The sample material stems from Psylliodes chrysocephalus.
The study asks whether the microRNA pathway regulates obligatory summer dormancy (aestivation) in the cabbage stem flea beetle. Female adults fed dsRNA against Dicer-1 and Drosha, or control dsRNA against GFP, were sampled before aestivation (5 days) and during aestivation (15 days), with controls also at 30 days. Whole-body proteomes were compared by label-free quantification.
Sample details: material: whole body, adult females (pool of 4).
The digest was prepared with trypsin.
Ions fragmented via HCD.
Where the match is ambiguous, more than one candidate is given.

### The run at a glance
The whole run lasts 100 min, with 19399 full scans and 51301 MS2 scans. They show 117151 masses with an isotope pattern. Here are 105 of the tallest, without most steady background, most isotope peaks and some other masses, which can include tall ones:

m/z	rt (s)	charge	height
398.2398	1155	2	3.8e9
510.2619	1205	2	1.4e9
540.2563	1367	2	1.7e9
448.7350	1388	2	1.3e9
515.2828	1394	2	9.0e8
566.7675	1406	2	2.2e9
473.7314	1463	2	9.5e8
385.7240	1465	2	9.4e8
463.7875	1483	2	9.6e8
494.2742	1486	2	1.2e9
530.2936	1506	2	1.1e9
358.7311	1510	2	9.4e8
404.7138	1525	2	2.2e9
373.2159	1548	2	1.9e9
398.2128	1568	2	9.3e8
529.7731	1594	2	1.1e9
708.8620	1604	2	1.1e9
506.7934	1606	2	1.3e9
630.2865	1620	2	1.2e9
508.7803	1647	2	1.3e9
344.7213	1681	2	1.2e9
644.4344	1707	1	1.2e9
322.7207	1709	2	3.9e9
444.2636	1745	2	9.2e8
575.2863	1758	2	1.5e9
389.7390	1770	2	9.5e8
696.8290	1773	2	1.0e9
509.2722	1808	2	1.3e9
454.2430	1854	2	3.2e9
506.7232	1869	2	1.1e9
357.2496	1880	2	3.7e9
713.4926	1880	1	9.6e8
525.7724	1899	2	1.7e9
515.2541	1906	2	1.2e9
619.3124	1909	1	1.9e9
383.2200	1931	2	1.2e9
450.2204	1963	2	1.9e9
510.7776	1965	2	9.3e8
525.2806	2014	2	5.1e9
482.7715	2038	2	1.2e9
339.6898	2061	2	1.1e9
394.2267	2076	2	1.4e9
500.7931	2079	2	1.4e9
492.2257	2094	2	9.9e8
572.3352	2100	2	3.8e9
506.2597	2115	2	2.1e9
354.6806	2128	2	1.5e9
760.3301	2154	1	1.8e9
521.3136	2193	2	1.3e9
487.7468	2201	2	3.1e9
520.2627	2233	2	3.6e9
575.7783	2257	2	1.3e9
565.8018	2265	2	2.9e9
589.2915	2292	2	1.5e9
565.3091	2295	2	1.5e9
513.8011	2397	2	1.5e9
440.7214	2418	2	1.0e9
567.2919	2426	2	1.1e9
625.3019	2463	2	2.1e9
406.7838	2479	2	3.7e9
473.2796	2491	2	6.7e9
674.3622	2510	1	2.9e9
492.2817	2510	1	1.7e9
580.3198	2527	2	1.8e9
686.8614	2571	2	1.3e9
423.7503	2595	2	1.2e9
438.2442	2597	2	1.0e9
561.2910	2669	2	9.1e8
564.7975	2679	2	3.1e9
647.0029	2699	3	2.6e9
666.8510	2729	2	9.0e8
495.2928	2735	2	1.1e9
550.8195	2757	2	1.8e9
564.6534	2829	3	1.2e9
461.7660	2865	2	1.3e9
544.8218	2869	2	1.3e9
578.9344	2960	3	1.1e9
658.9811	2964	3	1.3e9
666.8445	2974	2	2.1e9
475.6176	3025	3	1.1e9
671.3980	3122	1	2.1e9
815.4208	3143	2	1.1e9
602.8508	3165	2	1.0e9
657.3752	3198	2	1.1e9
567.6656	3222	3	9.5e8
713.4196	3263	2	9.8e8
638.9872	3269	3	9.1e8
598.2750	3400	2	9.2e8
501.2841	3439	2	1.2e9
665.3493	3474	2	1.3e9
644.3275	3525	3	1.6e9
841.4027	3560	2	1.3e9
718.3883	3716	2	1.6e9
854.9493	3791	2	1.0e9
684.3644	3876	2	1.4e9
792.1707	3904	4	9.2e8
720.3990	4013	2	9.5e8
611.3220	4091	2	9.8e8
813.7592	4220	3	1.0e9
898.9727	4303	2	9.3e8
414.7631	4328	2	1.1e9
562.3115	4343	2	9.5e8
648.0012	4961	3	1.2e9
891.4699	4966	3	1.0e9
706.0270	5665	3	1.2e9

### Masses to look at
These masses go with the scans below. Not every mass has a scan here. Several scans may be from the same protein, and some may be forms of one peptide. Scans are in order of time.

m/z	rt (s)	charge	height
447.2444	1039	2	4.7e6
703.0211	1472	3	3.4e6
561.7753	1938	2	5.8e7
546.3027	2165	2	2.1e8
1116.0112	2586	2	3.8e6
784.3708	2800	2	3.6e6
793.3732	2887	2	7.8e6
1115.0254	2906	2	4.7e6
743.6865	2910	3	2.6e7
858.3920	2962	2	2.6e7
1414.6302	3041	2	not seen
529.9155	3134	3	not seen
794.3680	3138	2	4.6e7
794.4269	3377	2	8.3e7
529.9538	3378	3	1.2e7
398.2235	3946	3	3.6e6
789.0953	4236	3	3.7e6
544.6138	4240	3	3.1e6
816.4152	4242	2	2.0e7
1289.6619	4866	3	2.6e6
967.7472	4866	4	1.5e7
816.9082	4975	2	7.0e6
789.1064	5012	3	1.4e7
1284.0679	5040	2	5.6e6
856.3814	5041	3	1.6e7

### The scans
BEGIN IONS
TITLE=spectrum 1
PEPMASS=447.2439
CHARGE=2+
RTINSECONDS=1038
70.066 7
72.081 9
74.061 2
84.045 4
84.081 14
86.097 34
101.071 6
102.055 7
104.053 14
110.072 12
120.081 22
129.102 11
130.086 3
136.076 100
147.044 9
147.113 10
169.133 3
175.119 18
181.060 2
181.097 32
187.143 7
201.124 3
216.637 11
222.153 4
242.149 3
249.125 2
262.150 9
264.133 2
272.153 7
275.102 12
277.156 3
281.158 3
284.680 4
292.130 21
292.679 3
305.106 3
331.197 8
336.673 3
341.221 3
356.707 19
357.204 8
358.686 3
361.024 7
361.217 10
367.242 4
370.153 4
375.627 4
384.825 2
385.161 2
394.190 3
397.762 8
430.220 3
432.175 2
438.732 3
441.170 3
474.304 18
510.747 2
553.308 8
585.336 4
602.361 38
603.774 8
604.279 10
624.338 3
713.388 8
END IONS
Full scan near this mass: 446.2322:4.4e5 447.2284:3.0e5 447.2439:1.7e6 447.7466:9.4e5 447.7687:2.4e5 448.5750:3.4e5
Fragment matches: [(72.08, "imm(V)"), (84.05, "imm(Q-NH3)"), (86.10, "imm(L/I)"), (101.07, "imm(Q)"), (136.08, "imm(Y)"), (175.12, "y1"), (242.15, "int QL"), (262.15, "y2"), (264.13, "a2"), (275.10, "b2-NH3"), (292.13, "b2"), (292.68, "y5-H2O++"), (341.22, "int QLV"), (356.71, "y6-H2O++"), (357.20, "y6-NH3++"), (361.22, "y3"), (438.73, "precursor-NH3++"), (474.30, "y4"), (585.34, "y5-NH3"), (602.36, "y5"), (713.39, "y6-NH3")]
Peptide: YQQLVSR
Certainty: 99%
Source protein: Eukaryotic translation initiation factor 3 subunit H (PSYICH_LOCUS9607, A0A9P0GB65)

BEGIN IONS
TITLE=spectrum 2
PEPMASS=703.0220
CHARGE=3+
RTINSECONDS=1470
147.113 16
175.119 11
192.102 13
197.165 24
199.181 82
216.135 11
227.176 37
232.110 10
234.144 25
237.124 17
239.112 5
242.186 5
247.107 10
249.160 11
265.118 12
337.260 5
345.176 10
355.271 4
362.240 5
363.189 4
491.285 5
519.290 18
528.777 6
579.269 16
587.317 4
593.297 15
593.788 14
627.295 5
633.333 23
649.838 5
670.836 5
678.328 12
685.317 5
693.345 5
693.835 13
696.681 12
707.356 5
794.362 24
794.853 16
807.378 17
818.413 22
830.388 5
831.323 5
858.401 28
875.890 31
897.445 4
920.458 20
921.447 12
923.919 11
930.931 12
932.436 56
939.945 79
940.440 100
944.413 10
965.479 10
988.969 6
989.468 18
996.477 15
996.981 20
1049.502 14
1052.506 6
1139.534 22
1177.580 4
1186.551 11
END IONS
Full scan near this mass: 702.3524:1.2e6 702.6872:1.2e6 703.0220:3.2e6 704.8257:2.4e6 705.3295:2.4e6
Fragment matches: [(147.11, "y1"), (216.14, "y2-H2O"), (234.14, "y2"), (242.19, "b2"), (337.26, "b3-H2O"), (345.18, "y3-H2O"), (355.27, "b3"), (363.19, "y3"), (528.78, "b9++"), (579.27, "y5"), (593.30, "b10++"), (593.79, "y10++"), (649.84, "b11++"), (678.33, "y6"), (696.68, "precursor-NH3+++"), (794.36, "y14++"), (807.38, "y7"), (875.89, "y15++"), (920.46, "y8"), (923.92, "y16-NH3++"), (932.44, "y16++"), (988.97, "y17++"), (989.47, "y17++ isotope"), (1049.50, "y9"), (1186.55, "y10")]
Peptide: KILYGNETHEIEVSEESK with an M+2 precursor
Certainty: 99%
Source protein: Beta-ureidopropionase (PSYICH_LOCUS4799, A0A9P0G6J3)

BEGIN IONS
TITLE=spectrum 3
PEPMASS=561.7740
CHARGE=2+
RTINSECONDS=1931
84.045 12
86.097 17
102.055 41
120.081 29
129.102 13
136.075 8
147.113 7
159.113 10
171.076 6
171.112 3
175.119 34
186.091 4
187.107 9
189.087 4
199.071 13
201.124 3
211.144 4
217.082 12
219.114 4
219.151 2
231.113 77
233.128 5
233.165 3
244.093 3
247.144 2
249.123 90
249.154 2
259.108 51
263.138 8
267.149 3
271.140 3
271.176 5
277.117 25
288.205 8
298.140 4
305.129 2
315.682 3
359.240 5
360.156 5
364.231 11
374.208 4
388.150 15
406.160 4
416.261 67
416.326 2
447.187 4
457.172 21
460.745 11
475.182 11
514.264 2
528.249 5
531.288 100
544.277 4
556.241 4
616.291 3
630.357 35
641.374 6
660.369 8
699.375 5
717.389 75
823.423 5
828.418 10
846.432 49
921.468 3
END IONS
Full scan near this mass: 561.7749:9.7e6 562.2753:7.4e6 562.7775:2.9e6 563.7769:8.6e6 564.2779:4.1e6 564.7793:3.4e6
Fragment matches: [(84.05, "imm(E-H2O)"), (86.10, "imm(L/I)"), (102.06, "a1"), (120.08, "imm(F)"), (159.11, "int SV-CO"), (175.12, "y1"), (187.11, "int SV"), (189.09, "int ES-CO"), (199.07, "int ES-H2O"), (217.08, "int ES"), (244.09, "int DGA"), (249.12, "a2"), (259.11, "b2-H2O"), (271.18, "y2-NH3"), (277.12, "b2"), (288.21, "y2"), (315.68, "y6++"), (359.24, "y3"), (388.15, "b3-H2O"), (406.16, "b3"), (416.26, "y4"), (475.18, "b4-H2O"), (514.26, "y5-NH3"), (531.29, "y5"), (630.36, "y6"), (699.38, "y7-H2O"), (717.39, "y7"), (828.42, "y8-H2O"), (846.43, "y8")]
Peptide: EFESVDGALR
Certainty: 99%
Source protein: Beta-ureidopropionase (PSYICH_LOCUS4799, A0A9P0G6J3)

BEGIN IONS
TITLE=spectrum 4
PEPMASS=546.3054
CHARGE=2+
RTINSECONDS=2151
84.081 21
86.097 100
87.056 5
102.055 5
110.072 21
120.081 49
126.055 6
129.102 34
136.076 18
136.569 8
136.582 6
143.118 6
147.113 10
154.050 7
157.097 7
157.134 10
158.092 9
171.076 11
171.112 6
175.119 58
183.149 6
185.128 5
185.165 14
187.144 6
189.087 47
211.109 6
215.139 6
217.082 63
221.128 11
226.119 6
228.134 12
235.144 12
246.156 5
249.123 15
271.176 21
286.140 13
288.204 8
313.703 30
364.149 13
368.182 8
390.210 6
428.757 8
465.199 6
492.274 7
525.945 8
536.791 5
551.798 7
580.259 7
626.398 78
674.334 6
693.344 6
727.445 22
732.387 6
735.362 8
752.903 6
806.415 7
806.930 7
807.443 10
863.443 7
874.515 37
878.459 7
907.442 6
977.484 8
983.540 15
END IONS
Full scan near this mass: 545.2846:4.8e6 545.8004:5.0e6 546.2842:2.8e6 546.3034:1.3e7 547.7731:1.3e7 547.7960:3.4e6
Fragment matches: [(86.10, "imm(L/I)"), (102.06, "imm(E)"), (120.08, "imm(F)"), (158.09, "y1-NH3"), (175.12, "y1"), (189.09, "a2"), (217.08, "b2"), (221.13, "int FT-CO"), (226.12, "int PQ"), (249.12, "int FT"), (271.18, "y2-NH3"), (288.20, "y2"), (313.70, "y5++"), (364.15, "b3"), (428.76, "y7-H2O++"), (465.20, "b4"), (536.79, "precursor-H2O++"), (626.40, "y5"), (727.45, "y6"), (874.52, "y7")]
Peptide: SEFTPQIIR with an M+1 precursor
Certainty: 90%
Source protein: Beta-ureidopropionase (PSYICH_LOCUS4799, A0A9P0G6J3)

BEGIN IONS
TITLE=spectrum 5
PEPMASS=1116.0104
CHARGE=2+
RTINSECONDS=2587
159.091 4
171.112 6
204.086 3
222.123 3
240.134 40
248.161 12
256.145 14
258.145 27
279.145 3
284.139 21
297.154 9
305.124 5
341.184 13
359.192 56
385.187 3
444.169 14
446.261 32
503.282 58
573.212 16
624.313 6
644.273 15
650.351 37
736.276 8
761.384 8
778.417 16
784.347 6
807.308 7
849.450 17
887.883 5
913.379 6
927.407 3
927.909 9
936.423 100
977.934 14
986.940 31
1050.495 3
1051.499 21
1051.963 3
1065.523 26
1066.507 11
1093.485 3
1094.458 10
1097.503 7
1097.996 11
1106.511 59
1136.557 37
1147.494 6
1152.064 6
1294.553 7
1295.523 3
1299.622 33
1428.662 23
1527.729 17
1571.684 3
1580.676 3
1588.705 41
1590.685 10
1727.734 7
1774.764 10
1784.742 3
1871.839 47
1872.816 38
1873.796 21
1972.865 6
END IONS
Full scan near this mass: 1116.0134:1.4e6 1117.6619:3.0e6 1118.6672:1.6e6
Fragment matches: [(159.09, "imm(W)"), (240.13, "b2-H2O"), (248.16, "y2"), (256.15, "int PW-CO"), (258.15, "b2"), (284.14, "int PW"), (341.18, "b3-H2O"), (359.19, "b3"), (385.19, "int TPW"), (444.17, "int PWC(+57.02)"), (446.26, "y4"), (503.28, "y5"), (573.21, "int PWC(+57.02)E"), (624.31, "b5-H2O"), (650.35, "y6"), (736.28, "int PWC(+57.02)EY"), (761.38, "y7-NH3"), (778.42, "y7"), (784.35, "b6-H2O"), (807.31, "int PWC(+57.02)EYA"), (849.45, "y8"), (887.88, "y15++"), (913.38, "b7-H2O"), (927.41, "y16-H2O++"), (927.91, "y16-NH3++"), (936.42, "y16++"), (977.93, "y17-H2O++"), (986.94, "y17++"), (1065.52, "y10"), (1094.46, "b8"), (1106.51, "precursor-H2O++"), (1136.56, "y11"), (1147.49, "b9-H2O"), (1294.55, "b10"), (1299.62, "y12"), (1428.66, "y13"), (1571.68, "y14-NH3"), (1580.68, "b13"), (1588.71, "y14"), (1727.73, "b14"), (1774.76, "y15"), (1784.74, "b15"), (1871.84, "y16"), (1972.87, "y17")]
Peptide: EKTPWC(+57.02)EYAESAQFGPTTK with an M+1 precursor
Certainty: 99%
Source protein: Beta-ureidopropionase (PSYICH_LOCUS4799, A0A9P0G6J3)

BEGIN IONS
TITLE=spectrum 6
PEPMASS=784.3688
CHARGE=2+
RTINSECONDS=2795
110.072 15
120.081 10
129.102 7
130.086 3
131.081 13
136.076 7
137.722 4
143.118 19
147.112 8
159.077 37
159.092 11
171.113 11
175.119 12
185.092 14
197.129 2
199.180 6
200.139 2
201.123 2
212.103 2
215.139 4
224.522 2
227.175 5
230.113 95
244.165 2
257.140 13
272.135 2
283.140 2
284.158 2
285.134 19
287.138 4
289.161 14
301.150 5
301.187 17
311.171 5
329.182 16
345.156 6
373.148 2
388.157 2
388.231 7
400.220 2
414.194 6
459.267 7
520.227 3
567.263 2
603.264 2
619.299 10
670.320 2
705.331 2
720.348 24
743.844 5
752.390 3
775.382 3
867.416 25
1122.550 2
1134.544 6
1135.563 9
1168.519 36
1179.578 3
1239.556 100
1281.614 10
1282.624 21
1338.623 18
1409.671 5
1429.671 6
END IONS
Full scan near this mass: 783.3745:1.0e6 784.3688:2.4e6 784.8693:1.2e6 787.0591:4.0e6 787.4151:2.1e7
Fragment matches: [(120.08, "imm(F)"), (131.08, "a2"), (143.12, "int AV-CO"), (159.08, "b2"), (171.11, "int AV"), (175.12, "y1"), (212.10, "b3-H2O"), (230.11, "b3"), (272.14, "y2-NH3"), (289.16, "y2"), (301.19, "a4"), (311.17, "b4-H2O"), (329.18, "b4"), (373.15, "int AN(-17.03)GF"), (388.23, "y3"), (400.22, "b5"), (459.27, "y4"), (619.30, "y5"), (705.33, "y13++"), (720.35, "y6"), (867.42, "y7"), (1168.52, "y10"), (1239.56, "y11"), (1338.62, "y12"), (1409.67, "y13")]
Peptide: SAAVAN(-17.03)GFFTC(+57.02)AVNR
Certainty: 70%
Source protein: Beta-ureidopropionase (PSYICH_LOCUS4799, A0A9P0G6J3), if the peptide is right

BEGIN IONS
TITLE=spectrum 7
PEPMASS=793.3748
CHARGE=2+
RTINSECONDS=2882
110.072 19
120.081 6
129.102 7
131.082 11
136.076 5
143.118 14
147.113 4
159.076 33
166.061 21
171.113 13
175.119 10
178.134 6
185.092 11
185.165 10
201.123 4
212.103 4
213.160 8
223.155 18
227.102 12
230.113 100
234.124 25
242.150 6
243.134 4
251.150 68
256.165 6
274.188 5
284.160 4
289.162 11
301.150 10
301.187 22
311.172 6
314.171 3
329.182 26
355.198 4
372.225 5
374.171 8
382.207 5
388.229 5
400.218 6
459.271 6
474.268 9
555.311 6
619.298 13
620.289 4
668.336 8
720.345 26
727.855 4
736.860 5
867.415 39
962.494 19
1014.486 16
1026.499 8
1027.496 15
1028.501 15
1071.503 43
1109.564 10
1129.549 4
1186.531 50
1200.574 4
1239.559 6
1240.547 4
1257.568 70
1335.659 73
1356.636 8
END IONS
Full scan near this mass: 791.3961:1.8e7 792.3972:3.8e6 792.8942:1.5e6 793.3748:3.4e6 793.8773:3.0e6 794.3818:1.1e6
Fragment matches: [(120.08, "imm(F)"), (131.08, "a2"), (143.12, "int AV-CO"), (159.08, "b2"), (171.11, "int AV"), (175.12, "y1"), (212.10, "b3-H2O"), (230.11, "b3"), (242.15, "int AAV"), (289.16, "y2"), (301.19, "a4"), (311.17, "b4-H2O"), (329.18, "b4"), (372.23, "a5"), (382.21, "b5-H2O"), (388.23, "y3"), (400.22, "b5"), (459.27, "y4"), (619.30, "y5"), (720.35, "y6"), (867.42, "y7"), (1014.49, "y8"), (1071.50, "y9"), (1186.53, "y10"), (1239.56, "y11-H2O"), (1240.55, "y11-NH3"), (1257.57, "y11"), (1356.64, "y12")]
Peptide: SAAVAN(+0.98)GFFTC(+57.02)AVNR
Certainty: 99%
Source protein: Beta-ureidopropionase (PSYICH_LOCUS4799, A0A9P0G6J3)

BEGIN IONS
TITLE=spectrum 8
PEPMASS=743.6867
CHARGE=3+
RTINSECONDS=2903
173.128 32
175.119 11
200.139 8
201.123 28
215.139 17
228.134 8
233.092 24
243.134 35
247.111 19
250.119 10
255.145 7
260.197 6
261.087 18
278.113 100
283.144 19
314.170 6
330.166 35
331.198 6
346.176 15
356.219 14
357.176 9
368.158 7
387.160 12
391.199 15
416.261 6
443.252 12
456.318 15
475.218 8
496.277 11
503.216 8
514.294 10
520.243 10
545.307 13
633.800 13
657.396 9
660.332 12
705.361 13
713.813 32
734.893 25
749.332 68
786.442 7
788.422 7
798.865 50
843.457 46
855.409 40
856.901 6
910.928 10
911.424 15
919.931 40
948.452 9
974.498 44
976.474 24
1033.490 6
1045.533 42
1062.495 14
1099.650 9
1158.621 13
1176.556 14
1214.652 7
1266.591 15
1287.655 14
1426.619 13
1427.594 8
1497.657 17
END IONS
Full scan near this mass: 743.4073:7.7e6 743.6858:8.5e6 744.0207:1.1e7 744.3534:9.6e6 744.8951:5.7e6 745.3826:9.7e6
Fragment matches: [(175.12, "y1"), (200.14, "int NI-CO"), (215.14, "int IE-CO"), (228.13, "int NI"), (243.13, "int IE"), (250.12, "a2"), (261.09, "b2-NH3"), (278.11, "b2"), (356.22, "int IEL"), (357.18, "int NIE"), (391.20, "b3"), (416.26, "y3"), (503.22, "b4-NH3"), (520.24, "b4"), (545.31, "y4"), (633.80, "y10++"), (660.33, "y5"), (713.81, "y11++"), (749.33, "y12++"), (788.42, "y6"), (798.87, "y13++"), (855.41, "y14++"), (910.93, "y15-H2O++"), (911.42, "y15-NH3++"), (919.93, "y15++"), (948.45, "y7"), (976.47, "y16++"), (1033.49, "y17++"), (1062.50, "y8"), (1266.59, "y10"), (1426.62, "y11"), (1497.66, "y12")]
Peptide: YNIELVAC(+57.02)GFNC(+57.02)KDEQLR
Certainty: 99%
Source protein: Beta-ureidopropionase (PSYICH_LOCUS4799, A0A9P0G6J3)
Probable co-eluting peptide: SIELAMGENSPVLK [z=2] - b2 201.12, y2 260.20, b3 330.17, b4 443.25, y4 456.32, y6 657.40, y8 843.46, y9 974.50, y10 1045.53, y11 1158.62, y12 1287.66

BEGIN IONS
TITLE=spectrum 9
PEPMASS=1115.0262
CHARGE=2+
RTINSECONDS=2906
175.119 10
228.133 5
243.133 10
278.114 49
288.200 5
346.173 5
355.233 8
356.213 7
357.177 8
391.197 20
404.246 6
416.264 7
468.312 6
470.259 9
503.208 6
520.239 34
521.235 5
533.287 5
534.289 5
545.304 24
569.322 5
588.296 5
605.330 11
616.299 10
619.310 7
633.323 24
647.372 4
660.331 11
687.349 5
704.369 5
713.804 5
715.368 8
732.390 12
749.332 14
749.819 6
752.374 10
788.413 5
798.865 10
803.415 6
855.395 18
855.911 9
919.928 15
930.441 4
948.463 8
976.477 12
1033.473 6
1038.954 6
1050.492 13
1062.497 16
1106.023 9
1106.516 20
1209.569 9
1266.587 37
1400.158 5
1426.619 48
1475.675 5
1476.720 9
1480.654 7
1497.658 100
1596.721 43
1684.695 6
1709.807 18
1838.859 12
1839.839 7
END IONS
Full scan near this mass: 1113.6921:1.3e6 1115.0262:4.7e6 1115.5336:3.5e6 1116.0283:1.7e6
Same neutral mass as scan 8, at another charge and at about the same time. Shared peaks include scan 8's y10, y11, y11++, y12, y12++, y13++, y15++ and y16++.
Fragment matches: [(175.12, "y1"), (228.13, "int NI"), (243.13, "int IE"), (278.11, "b2"), (288.20, "y2"), (357.18, "int NIE"), (391.20, "b3"), (416.26, "y3"), (470.26, "int NIEL"), (503.21, "b4-NH3"), (520.24, "b4"), (545.30, "y4"), (605.33, "a5"), (616.30, "b5-NH3"), (633.32, "b5"), (660.33, "y5"), (713.80, "y11++"), (715.37, "b6-NH3"), (732.39, "b6"), (749.33, "y12++"), (798.87, "y13++"), (919.93, "y15++"), (930.44, "y7-H2O"), (948.46, "y7"), (976.48, "y16++"), (1062.50, "y8"), (1106.02, "precursor-H2O++"), (1106.52, "precursor-NH3++"), (1209.57, "y9"), (1266.59, "y10"), (1426.62, "y11"), (1497.66, "y12"), (1596.72, "y13"), (1709.81, "y14"), (1838.86, "y15")]
Peptide: YNIELVAC(+57.02)GFNC(+57.02)KDEQLR
Certainty: 99%
Source protein: Beta-ureidopropionase (PSYICH_LOCUS4799, A0A9P0G6J3)

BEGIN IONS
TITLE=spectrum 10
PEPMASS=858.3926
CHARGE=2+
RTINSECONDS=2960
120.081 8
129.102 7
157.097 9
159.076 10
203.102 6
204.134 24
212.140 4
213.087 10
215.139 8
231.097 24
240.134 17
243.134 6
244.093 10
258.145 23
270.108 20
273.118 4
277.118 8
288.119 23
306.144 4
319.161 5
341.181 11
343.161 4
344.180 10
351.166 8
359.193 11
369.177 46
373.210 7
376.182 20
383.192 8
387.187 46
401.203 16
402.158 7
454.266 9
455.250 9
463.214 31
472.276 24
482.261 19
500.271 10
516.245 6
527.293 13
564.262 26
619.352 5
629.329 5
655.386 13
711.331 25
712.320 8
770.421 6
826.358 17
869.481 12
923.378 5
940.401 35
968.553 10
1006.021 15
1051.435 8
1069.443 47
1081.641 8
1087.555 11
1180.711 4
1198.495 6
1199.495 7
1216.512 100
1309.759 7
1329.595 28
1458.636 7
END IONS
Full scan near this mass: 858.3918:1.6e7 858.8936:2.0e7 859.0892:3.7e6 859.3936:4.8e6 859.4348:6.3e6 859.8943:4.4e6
Fragment matches: [(120.08, "imm(F)"), (129.10, "a2"), (157.10, "b2"), (159.08, "int GT"), (203.10, "int TE-CO"), (204.13, "y2"), (213.09, "int TE-H2O"), (215.14, "int EI-CO"), (231.10, "int TE"), (240.13, "b3-H2O"), (243.13, "int EI"), (244.09, "int EN"), (258.15, "b3"), (270.11, "int GTE-H2O"), (277.12, "int FE"), (288.12, "int GTE"), (319.16, "y3"), (344.18, "int TEI"), (359.19, "a4"), (369.18, "b4-H2O"), (376.18, "y4"), (387.19, "b4"), (401.20, "int GTEI"), (463.21, "y5"), (472.28, "a5"), (482.26, "b5-H2O"), (500.27, "b5"), (564.26, "y6"), (629.33, "b6-H2O"), (711.33, "y7"), (826.36, "y8"), (923.38, "y9-NH3"), (940.40, "y9"), (1051.44, "y10-H2O"), (1069.44, "y10"), (1198.50, "y11-H2O"), (1199.50, "y11-NH3"), (1216.51, "y11"), (1329.60, "y12"), (1458.64, "y13")]
Peptide: VGTEIFENDFTSGDGK
Certainty: 99%
Source protein: Beta-ureidopropionase (PSYICH_LOCUS4799, A0A9P0G6J3)

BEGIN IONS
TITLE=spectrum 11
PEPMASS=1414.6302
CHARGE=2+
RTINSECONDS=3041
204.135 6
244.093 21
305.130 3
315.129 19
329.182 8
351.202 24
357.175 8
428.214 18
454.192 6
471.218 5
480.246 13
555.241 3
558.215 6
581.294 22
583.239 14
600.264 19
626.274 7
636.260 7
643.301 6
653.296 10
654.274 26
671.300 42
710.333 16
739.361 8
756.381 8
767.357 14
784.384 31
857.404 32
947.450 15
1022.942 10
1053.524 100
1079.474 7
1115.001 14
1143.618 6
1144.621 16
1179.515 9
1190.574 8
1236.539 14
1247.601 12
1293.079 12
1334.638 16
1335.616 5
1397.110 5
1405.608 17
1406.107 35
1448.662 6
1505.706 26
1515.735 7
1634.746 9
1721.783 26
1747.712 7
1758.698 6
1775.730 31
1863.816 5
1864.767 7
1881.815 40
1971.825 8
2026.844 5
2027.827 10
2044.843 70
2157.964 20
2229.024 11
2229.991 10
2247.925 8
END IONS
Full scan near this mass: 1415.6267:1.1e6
Fragment matches: [(204.14, "y2"), (244.09, "b3"), (315.13, "int NEA"), (329.18, "a4"), (351.20, "y3"), (357.18, "b4"), (428.21, "int INEA"), (454.19, "b5-NH3"), (471.22, "b5"), (480.25, "y4"), (581.29, "y5"), (583.24, "b6-NH3"), (600.26, "b6"), (643.30, "a7"), (653.30, "b7-H2O"), (654.27, "b7-NH3"), (671.30, "b7"), (710.33, "y6"), (767.36, "b8-NH3"), (784.38, "b8"), (857.40, "y7"), (947.45, "b9"), (1022.94, "y18++"), (1053.52, "y9"), (1079.47, "y19++"), (1115.00, "y20++"), (1179.52, "y21++"), (1190.57, "y10"), (1236.54, "y22++"), (1247.60, "y11"), (1293.08, "y23++"), (1334.64, "y12"), (1405.61, "precursor-H2O++"), (1406.11, "precursor-NH3++"), (1448.66, "y13"), (1505.71, "y14"), (1634.75, "y15"), (1721.78, "y16"), (1758.70, "b17-NH3"), (1775.73, "b17"), (1863.82, "y17-H2O"), (1864.77, "y17-NH3"), (1881.82, "y17"), (1971.83, "b19"), (2026.84, "y18-H2O"), (2027.83, "y18-NH3"), (2044.84, "y18"), (2157.96, "y19"), (2229.02, "y20"), (2229.99, "b21-H2O"), (2247.93, "b21")]
Peptide: AGDINEAIYC(+57.02)SEGNSGHPVFETEFGK
Certainty: 99%
Source protein: Beta-ureidopropionase (PSYICH_LOCUS4799, A0A9P0G6J3)

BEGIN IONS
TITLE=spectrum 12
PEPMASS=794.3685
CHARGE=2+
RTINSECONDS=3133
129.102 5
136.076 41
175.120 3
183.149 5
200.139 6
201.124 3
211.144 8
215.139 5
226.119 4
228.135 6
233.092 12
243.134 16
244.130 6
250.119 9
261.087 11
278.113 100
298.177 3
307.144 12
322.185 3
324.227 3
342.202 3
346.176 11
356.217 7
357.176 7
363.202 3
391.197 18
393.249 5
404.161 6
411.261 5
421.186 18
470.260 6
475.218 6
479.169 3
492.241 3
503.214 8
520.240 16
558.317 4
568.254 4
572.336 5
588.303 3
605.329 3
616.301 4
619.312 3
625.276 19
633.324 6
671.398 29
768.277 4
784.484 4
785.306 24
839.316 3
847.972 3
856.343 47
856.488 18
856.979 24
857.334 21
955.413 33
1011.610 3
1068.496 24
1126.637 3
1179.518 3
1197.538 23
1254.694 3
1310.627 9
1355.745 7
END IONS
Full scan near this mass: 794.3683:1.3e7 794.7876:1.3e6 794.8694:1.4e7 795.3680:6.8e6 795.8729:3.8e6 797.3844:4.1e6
Relative to scan 9, the neutral mass is about 641.32 Da lighter. The peaks in common include scan 9's b2, b3, b4 and b5. Moved by the same mass: that scan's y7 to 307.14 (y2 here), y8 to 421.19 (y3 here), y9 to 568.25 (y4 here), y10 to 625.28 (y5 here), y11 to 785.31 (y6 here).
Fragment matches: [(129.10, "y1-H2O"), (136.08, "imm(Y)"), (200.14, "int NI-CO"), (215.14, "int IE-CO"), (228.14, "int NI"), (243.13, "int IE"), (250.12, "a2"), (261.09, "b2-NH3"), (278.11, "b2"), (307.14, "y2"), (342.20, "int ELV"), (356.22, "int IEL"), (357.18, "int NIE"), (363.20, "a3"), (391.20, "b3"), (404.16, "y3-NH3"), (421.19, "y3"), (470.26, "int NIEL"), (479.17, "int C(+57.02)GFN"), (492.24, "a4"), (503.21, "b4-NH3"), (520.24, "b4"), (568.25, "y4"), (605.33, "a5"), (616.30, "b5-NH3"), (625.28, "y5"), (633.32, "b5"), (768.28, "y6-NH3"), (785.31, "y6"), (839.32, "y7-NH3"), (856.34, "y7"), (955.41, "y8"), (1068.50, "y9"), (1179.52, "y10-H2O"), (1197.54, "y10"), (1310.63, "y11")]
Peptide: YNIELVAC(+57.02)GFNC(+57.02)K
Certainty: 99%
Source protein: Beta-ureidopropionase (PSYICH_LOCUS4799, A0A9P0G6J3)

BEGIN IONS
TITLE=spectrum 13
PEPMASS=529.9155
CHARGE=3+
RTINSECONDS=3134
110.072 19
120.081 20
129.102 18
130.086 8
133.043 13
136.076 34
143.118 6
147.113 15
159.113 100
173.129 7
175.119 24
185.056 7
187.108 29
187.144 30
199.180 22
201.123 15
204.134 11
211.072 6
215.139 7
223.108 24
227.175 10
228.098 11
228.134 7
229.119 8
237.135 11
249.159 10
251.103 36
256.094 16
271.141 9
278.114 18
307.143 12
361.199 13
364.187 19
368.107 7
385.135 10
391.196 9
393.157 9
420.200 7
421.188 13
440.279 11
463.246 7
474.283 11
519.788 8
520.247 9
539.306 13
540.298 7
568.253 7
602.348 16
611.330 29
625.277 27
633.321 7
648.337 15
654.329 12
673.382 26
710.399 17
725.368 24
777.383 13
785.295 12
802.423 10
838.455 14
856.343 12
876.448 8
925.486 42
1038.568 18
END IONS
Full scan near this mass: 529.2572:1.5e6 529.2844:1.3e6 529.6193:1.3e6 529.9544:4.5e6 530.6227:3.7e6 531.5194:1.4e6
Same neutral mass as scan 12, in a different charge state and at about the same time. Recurring here: scan 12's b4, b5, y2, y3, y4, y5, y6 and y7.
Fragment matches: [(120.08, "imm(F)"), (129.10, "y1-H2O"), (130.09, "y1-NH3"), (133.04, "imm(C(cam))"), (136.08, "imm(Y)"), (147.11, "y1"), (278.11, "b2"), (307.14, "y2"), (391.20, "b3"), (393.16, "y6++"), (421.19, "y3"), (520.25, "b4"), (568.25, "y4"), (625.28, "y5"), (633.32, "b5"), (785.30, "y6"), (856.34, "y7")]
Peptide: YNIELVAC(+57.02)GFNC(+57.02)K
Certainty: 99%
Source protein: Beta-ureidopropionase (PSYICH_LOCUS4799, A0A9P0G6J3)
Probable co-eluting peptide: HVVFGAVVEGMDVVK [z=3] - b2 237.14, b6 611.33, y6 648.34, b7 710.40, y7 777.38, y8 876.45

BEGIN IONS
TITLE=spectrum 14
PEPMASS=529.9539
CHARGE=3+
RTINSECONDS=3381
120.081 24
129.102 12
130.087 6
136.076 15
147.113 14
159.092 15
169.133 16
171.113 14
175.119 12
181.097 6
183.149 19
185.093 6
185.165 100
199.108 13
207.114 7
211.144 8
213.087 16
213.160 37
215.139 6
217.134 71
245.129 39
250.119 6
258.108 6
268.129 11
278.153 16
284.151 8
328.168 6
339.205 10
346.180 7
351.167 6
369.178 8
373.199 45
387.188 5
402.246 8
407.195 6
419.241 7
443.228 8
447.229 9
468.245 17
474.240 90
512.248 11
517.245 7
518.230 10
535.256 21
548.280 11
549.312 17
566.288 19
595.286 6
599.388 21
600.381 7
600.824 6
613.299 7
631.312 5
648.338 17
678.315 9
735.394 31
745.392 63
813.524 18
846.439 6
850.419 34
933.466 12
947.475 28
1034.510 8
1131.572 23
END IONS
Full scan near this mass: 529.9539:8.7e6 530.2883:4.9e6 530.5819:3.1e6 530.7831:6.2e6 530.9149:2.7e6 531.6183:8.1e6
Fragment matches: [(120.08, "imm(F)"), (129.10, "y1-H2O"), (130.09, "y1-NH3"), (147.11, "y1"), (185.17, "a2"), (213.16, "b2"), (268.13, "y4++"), (278.15, "y2"), (339.21, "int PIQ"), (373.20, "y6++"), (387.19, "int PTST"), (407.20, "y3"), (443.23, "int PFPT"), (468.25, "int PIQE"), (517.25, "y4-H2O"), (518.23, "y4-NH3"), (535.26, "y4"), (566.29, "y10++"), (631.31, "y5-NH3"), (648.34, "y5"), (745.39, "y6"), (846.44, "y7"), (933.47, "y8"), (1034.51, "y9"), (1131.57, "y10")]
Peptide: LVPFPTSTPIQEMK
Certainty: 99%
Source protein: Beta-ureidopropionase (PSYICH_LOCUS4799, A0A9P0G6J3)
Probable co-eluting peptide: IPDWFLNR [z=2] - y1 175.12, b2 211.14, y3 402.25, b4 512.25, y4 549.31, y5 735.39, y6 850.42, y7 947.48

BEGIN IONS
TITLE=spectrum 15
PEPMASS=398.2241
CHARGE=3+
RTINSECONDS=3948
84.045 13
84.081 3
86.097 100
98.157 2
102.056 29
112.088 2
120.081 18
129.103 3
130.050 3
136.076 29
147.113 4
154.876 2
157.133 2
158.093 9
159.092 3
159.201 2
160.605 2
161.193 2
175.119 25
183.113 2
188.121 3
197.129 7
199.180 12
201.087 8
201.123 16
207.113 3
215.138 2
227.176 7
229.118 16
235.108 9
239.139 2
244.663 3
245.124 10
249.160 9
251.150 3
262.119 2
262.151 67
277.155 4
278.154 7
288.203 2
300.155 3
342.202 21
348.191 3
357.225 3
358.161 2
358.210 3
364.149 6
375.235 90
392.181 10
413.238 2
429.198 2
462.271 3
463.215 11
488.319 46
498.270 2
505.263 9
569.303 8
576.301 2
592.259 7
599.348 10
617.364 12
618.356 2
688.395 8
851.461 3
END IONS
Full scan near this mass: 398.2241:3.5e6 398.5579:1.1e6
Fragment matches: [(84.05, "imm(E-H2O)"), (86.10, "imm(L/I)"), (102.06, "imm(E)"), (112.09, "imm(R-NH3)"), (136.08, "imm(Y)"), (158.09, "y1-NH3"), (175.12, "y1"), (188.12, "y3++"), (199.18, "int LL-CO"), (201.09, "int AE"), (201.12, "a2"), (207.11, "int YA-CO"), (227.18, "int LL"), (229.12, "b2"), (235.11, "int YA"), (244.66, "y4++"), (245.12, "y2-NH3"), (249.16, "int LY-CO"), (262.15, "y2"), (277.16, "int LY"), (342.20, "b3"), (348.19, "int LYA"), (357.23, "y3-H2O"), (358.21, "y3-NH3"), (364.15, "int YAE"), (375.24, "y3"), (392.18, "int DLY"), (463.22, "int DLYA"), (488.32, "y4"), (505.26, "b4"), (576.30, "b5"), (599.35, "y5-H2O"), (617.36, "y5"), (688.40, "y6"), (851.46, "y7")]
Peptide: LDLYAELLSR
Certainty: 99%
Source protein: Beta-ureidopropionase (PSYICH_LOCUS4799, A0A9P0G6J3)

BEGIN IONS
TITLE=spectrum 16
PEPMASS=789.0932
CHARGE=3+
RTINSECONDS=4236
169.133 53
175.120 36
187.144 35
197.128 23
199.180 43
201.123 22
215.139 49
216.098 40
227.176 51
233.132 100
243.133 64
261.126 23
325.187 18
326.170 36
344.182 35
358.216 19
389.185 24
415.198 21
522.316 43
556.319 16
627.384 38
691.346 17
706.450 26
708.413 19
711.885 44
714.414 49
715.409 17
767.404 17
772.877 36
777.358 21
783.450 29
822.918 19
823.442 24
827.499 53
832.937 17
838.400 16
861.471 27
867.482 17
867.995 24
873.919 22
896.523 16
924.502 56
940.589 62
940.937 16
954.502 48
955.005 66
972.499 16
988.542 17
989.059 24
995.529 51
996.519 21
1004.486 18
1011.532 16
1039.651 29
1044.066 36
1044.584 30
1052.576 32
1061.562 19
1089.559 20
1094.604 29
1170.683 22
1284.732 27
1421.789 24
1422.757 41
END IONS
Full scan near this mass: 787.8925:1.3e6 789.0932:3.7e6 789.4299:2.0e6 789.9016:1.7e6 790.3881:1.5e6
Fragment matches: [(175.12, "y1"), (197.13, "b2-CH4SO"), (233.13, "a2"), (261.13, "b2"), (325.19, "b3-CH4SO"), (389.19, "b3"), (627.38, "y5"), (714.41, "y6"), (827.50, "y7"), (867.48, "y15++"), (940.59, "y8"), (988.54, "y17++"), (1039.65, "y9"), (1044.07, "y18-NH3++"), (1052.58, "y18++"), (1170.68, "y10"), (1284.73, "y11"), (1421.79, "y12")]
Peptide: M(+15.99)LQELAQIHNMVIISPILER with an M+1 precursor
Certainty: 65%
Lower-ranked matches: M(+15.99)LQELAQ(+0.98)IHNMVIISPILER (15%); M(+15.99)LQELAQIHN(+0.98)MVIISPILER (5%)
The extra dalton could be deamidation or an isotope peak.
Source protein: Beta-ureidopropionase (PSYICH_LOCUS4799, A0A9P0G6J3)

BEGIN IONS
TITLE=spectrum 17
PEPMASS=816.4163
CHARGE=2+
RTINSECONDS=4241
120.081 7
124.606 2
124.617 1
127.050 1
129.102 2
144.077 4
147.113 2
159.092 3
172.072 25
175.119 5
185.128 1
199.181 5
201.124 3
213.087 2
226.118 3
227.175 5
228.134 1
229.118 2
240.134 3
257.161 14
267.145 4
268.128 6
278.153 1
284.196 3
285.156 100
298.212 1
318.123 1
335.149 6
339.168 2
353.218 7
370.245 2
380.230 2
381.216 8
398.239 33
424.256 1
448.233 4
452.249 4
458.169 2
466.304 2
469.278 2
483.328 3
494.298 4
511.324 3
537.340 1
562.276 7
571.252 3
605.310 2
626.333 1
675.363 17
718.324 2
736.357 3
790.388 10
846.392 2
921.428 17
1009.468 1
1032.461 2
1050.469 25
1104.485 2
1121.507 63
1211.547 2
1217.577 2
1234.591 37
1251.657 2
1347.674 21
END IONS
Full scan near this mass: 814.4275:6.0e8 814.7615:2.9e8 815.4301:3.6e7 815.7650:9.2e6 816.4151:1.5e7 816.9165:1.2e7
Fragment matches: [(144.08, "a2"), (172.07, "b2"), (175.12, "y1"), (185.13, "int IA"), (199.18, "int LL-CO"), (201.12, "int DL-CO"), (227.18, "int LL"), (228.13, "int LN"), (229.12, "int DL"), (257.16, "a3"), (267.15, "b3-H2O"), (268.13, "b3-NH3"), (284.20, "int GLL"), (285.16, "b3"), (298.21, "int LIA"), (318.12, "y2-NH3"), (335.15, "y2"), (370.25, "a4"), (380.23, "b4-H2O"), (381.22, "b4-NH3"), (398.24, "b4"), (448.23, "y3"), (483.33, "a5"), (494.30, "b5-NH3"), (511.32, "b5"), (562.28, "y4"), (675.36, "y5"), (790.39, "y6"), (921.43, "y7"), (1032.46, "y8-H2O"), (1050.47, "y8"), (1104.49, "y9-NH3"), (1121.51, "y9"), (1234.59, "y10"), (1347.67, "y11")]
Peptide: NGLLIAEMDLNLC(+57.02)R
Certainty: 99%
Source protein: Beta-ureidopropionase (PSYICH_LOCUS4799, A0A9P0G6J3)

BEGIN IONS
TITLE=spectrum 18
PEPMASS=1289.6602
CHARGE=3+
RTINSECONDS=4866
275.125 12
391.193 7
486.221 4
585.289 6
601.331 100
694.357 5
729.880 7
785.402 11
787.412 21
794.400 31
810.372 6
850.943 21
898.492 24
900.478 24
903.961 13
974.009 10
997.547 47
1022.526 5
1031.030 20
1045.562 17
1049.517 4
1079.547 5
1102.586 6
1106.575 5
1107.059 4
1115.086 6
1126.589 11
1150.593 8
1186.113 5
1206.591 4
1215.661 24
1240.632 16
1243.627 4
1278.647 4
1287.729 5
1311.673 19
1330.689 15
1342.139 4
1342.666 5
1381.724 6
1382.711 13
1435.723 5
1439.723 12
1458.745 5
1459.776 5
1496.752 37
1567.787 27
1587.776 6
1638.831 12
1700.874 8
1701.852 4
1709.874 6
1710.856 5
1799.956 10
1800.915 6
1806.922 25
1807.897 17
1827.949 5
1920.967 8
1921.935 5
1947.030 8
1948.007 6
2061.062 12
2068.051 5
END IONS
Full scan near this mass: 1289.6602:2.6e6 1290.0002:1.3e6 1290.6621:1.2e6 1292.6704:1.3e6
Fragment matches: [(275.13, "b2"), (391.19, "y3"), (585.29, "b5"), (601.33, "y5"), (694.36, "b13++"), (729.88, "b14++"), (785.40, "b7"), (787.41, "y6"), (794.40, "b15++"), (850.94, "b16++"), (898.49, "b8"), (903.96, "y18++"), (974.01, "b18++"), (997.55, "y8"), (1022.53, "b19-NH3++"), (1031.03, "b19++"), (1045.56, "b9"), (1079.55, "b20++"), (1102.59, "b10"), (1106.58, "b21-NH3++"), (1115.09, "b21++"), (1126.59, "y9"), (1150.59, "b22++"), (1186.11, "b23++"), (1215.66, "b11"), (1240.63, "y10"), (1278.65, "b26++"), (1311.67, "y11"), (1330.69, "b12"), (1382.71, "y12"), (1435.72, "b29++"), (1439.72, "y13"), (1458.75, "b14"), (1496.75, "y14"), (1567.79, "y15"), (1587.78, "b15"), (1638.83, "y16"), (1700.87, "b16"), (1709.87, "y17"), (1799.96, "b17"), (1806.92, "y18"), (1920.97, "y19"), (1947.03, "b18"), (2061.06, "b19"), (2068.05, "y20")]
Peptide: HHPVNSLIFGLN(+0.98)GAEIVFNPAAAGGAANEPLWPIESR
Certainty: 98%
Source protein: Beta-ureidopropionase (PSYICH_LOCUS4799, A0A9P0G6J3)

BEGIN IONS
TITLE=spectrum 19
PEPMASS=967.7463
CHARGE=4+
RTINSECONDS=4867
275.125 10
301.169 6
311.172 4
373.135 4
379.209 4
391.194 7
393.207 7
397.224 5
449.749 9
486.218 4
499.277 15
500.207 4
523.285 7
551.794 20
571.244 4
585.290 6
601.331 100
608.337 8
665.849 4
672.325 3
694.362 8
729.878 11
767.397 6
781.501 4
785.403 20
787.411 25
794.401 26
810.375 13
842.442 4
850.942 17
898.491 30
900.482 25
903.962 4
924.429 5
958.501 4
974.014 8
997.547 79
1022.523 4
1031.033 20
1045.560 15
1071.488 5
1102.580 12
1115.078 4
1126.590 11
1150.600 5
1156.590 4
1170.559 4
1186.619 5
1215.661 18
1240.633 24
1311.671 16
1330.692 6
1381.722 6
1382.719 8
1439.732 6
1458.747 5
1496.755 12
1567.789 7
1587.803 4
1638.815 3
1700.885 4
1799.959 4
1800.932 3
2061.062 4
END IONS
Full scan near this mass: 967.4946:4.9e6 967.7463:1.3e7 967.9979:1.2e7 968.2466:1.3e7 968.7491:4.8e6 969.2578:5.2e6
Fragment matches: [(275.13, "b2"), (301.17, "y5++"), (311.17, "int PVN"), (373.14, "int N(+0.98)GAE"), (391.19, "y3"), (393.21, "b7++"), (397.22, "int PLW"), (449.75, "b8++"), (499.28, "y8++"), (523.29, "b9++"), (551.79, "b10++"), (585.29, "b5"), (601.33, "y5"), (608.34, "b11++"), (665.85, "b12++"), (672.33, "b6"), (694.36, "b13++"), (729.88, "b14++"), (767.40, "b22+++"), (785.40, "b7"), (787.41, "y6"), (794.40, "b15++"), (850.94, "b16++"), (898.49, "b8"), (903.96, "y18++"), (974.01, "b18++"), (997.55, "y8"), (1022.52, "b19-NH3++"), (1031.03, "b19++"), (1045.56, "b9"), (1102.58, "b10"), (1115.08, "b21++"), (1126.59, "y9"), (1150.60, "b22++"), (1215.66, "b11"), (1240.63, "y10"), (1311.67, "y11"), (1330.69, "b12"), (1382.72, "y12"), (1439.73, "y13"), (1458.75, "b14"), (1496.76, "y14"), (1567.79, "y15"), (1587.80, "b15"), (1638.82, "y16"), (1700.89, "b16"), (1799.96, "b17"), (2061.06, "b19")]
Peptide: HHPVNSLIFGLN(+0.98)GAEIVFNPAAAGGAANEPLWPIESR with an M+1 precursor
Certainty: 90%
Source protein: Beta-ureidopropionase (PSYICH_LOCUS4799, A0A9P0G6J3)

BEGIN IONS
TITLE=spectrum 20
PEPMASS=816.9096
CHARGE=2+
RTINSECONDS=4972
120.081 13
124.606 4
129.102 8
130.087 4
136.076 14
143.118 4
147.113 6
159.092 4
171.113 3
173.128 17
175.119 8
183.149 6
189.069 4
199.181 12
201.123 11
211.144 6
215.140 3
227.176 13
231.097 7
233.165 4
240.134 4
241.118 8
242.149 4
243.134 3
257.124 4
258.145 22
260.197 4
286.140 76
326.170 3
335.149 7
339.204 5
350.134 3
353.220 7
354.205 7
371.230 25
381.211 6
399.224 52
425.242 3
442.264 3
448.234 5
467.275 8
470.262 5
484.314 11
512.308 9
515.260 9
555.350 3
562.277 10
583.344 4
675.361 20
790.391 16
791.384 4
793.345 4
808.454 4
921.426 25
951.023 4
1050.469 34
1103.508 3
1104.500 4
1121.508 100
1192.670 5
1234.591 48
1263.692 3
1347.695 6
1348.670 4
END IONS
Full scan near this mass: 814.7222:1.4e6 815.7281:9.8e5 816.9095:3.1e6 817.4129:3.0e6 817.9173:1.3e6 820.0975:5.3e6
Against scan 17, the neutral mass is about 0.99 Da heavier. Recurring here: that scan's y3, y4, y5, y6, y7, y8, y9 and y10. Shifted by that mass: that scan's b3 to 286.14, b4 to 399.22, b5 to 512.31.
Fragment matches: [(143.12, "int GL-CO"), (171.11, "int GL"), (175.12, "y1"), (199.18, "int LL-CO"), (227.18, "int LL"), (258.15, "a3"), (286.14, "b3"), (335.15, "y2"), (371.23, "a4"), (381.21, "b4-H2O"), (399.22, "b4"), (448.23, "y3"), (484.31, "a5"), (512.31, "b5"), (555.35, "a6"), (562.28, "y4"), (583.34, "b6"), (675.36, "y5"), (790.39, "y6"), (921.43, "y7"), (1050.47, "y8"), (1121.51, "y9"), (1234.59, "y10")]
Peptide: N(+0.98)GLLIAEMDLNLC(+57.02)R
Certainty: 98%
Source protein: Beta-ureidopropionase (PSYICH_LOCUS4799, A0A9P0G6J3)

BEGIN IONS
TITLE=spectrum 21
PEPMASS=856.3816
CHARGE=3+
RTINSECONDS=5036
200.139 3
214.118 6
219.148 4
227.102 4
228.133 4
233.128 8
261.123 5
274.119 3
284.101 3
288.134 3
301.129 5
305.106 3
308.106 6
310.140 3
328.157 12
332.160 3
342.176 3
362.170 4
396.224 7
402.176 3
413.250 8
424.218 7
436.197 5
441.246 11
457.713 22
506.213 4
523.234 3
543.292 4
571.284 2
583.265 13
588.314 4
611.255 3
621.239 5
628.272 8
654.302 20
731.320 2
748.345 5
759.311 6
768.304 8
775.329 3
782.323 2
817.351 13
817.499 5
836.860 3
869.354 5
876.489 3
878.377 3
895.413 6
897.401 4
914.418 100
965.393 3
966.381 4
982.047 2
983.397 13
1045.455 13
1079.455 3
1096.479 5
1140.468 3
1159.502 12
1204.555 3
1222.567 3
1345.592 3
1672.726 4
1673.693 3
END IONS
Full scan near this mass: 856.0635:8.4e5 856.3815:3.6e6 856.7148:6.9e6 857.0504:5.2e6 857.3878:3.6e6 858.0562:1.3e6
Fragment matches: [(200.14, "int NI-CO"), (214.12, "b3"), (227.10, "int PE"), (228.13, "int NI"), (233.13, "int PY-CO"), (261.12, "int PY"), (288.13, "int TW"), (301.13, "int WN"), (308.11, "int FC(+57.02)"), (328.16, "b4"), (332.16, "int PYA"), (402.18, "int TWN"), (413.25, "a5"), (424.22, "b5-NH3"), (436.20, "y3"), (441.25, "b5"), (457.71, "y7++"), (523.23, "y8++"), (571.28, "b6-NH3"), (583.27, "y4"), (588.31, "b6"), (628.27, "int PETWN"), (654.30, "y5"), (731.32, "b7-NH3"), (748.35, "b7"), (759.31, "int PETWNM"), (836.86, "y13++"), (895.41, "b8"), (914.42, "y7"), (1045.46, "y8"), (1159.50, "y9"), (1204.56, "b11-H2O"), (1345.59, "y10"), (1672.73, "y13")]
Peptide: GGVNIFC(+57.02)FPETWNMPYAFC(+57.02)TR
Certainty: 99%
Source protein: Beta-ureidopropionase (PSYICH_LOCUS4799, A0A9P0G6J3)

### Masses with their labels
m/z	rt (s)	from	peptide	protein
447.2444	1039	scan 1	YQQLVSR	Eukaryotic translation initiation factor 3 subunit H (A0A9P0GB65)
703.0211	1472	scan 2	KILYGNETHEIEVSEESK with an M+2 precursor	Beta-ureidopropionase (A0A9P0G6J3)
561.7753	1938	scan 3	EFESVDGALR	Beta-ureidopropionase (A0A9P0G6J3)
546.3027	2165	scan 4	SEFTPQIIR with an M+1 precursor	Beta-ureidopropionase (A0A9P0G6J3)
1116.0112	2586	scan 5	EKTPWC(+57.02)EYAESAQFGPTTK with an M+1 precursor	Beta-ureidopropionase (A0A9P0G6J3)
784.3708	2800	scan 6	SAAVAN(-17.03)GFFTC(+57.02)AVNR (uncertain)	Beta-ureidopropionase (A0A9P0G6J3), if the peptide is right
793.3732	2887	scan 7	SAAVAN(+0.98)GFFTC(+57.02)AVNR	Beta-ureidopropionase (A0A9P0G6J3)
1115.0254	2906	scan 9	YNIELVAC(+57.02)GFNC(+57.02)KDEQLR	Beta-ureidopropionase (A0A9P0G6J3)
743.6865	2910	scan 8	YNIELVAC(+57.02)GFNC(+57.02)KDEQLR	Beta-ureidopropionase (A0A9P0G6J3)
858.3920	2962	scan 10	VGTEIFENDFTSGDGK	Beta-ureidopropionase (A0A9P0G6J3)
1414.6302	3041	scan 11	AGDINEAIYC(+57.02)SEGNSGHPVFETEFGK	Beta-ureidopropionase (A0A9P0G6J3)
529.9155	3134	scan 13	YNIELVAC(+57.02)GFNC(+57.02)K	Beta-ureidopropionase (A0A9P0G6J3)
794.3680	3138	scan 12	YNIELVAC(+57.02)GFNC(+57.02)K	Beta-ureidopropionase (A0A9P0G6J3)
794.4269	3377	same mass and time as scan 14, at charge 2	LVPFPTSTPIQEMK	Beta-ureidopropionase (A0A9P0G6J3)
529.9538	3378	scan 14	LVPFPTSTPIQEMK	Beta-ureidopropionase (A0A9P0G6J3)
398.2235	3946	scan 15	LDLYAELLSR	Beta-ureidopropionase (A0A9P0G6J3)
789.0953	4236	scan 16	M(+15.99)LQELAQIHNMVIISPILER with an M+1 precursor (uncertain)	Beta-ureidopropionase (A0A9P0G6J3)
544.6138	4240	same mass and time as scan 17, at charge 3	NGLLIAEMDLNLC(+57.02)R	Beta-ureidopropionase (A0A9P0G6J3)
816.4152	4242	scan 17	NGLLIAEMDLNLC(+57.02)R	Beta-ureidopropionase (A0A9P0G6J3)
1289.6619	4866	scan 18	HHPVNSLIFGLN(+0.98)GAEIVFNPAAAGGAANEPLWPIESR	Beta-ureidopropionase (A0A9P0G6J3)
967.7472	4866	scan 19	HHPVNSLIFGLN(+0.98)GAEIVFNPAAAGGAANEPLWPIESR with an M+1 precursor	Beta-ureidopropionase (A0A9P0G6J3)
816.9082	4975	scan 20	N(+0.98)GLLIAEMDLNLC(+57.02)R	Beta-ureidopropionase (A0A9P0G6J3)
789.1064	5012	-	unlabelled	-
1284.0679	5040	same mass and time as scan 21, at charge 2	GGVNIFC(+57.02)FPETWNMPYAFC(+57.02)TR	Beta-ureidopropionase (A0A9P0G6J3)
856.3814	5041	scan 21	GGVNIFC(+57.02)FPETWNMPYAFC(+57.02)TR	Beta-ureidopropionase (A0A9P0G6J3)

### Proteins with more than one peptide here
- Scans 2, 3, 4, 5, 7, 8, 9, 10, 11, 12, 13, 14, 15, 16, 17, 18, 19, 20 and 21: 15 peptides of Beta-ureidopropionase (PSYICH_LOCUS4799, A0A9P0G6J3). These scans cover residues 6-15, 27-44, 50-67, 81-94, 111-170, 203-228, 236-303, 334-347, 361-370 and 374-382 of its 385 residues. Scan 6 may belong here too.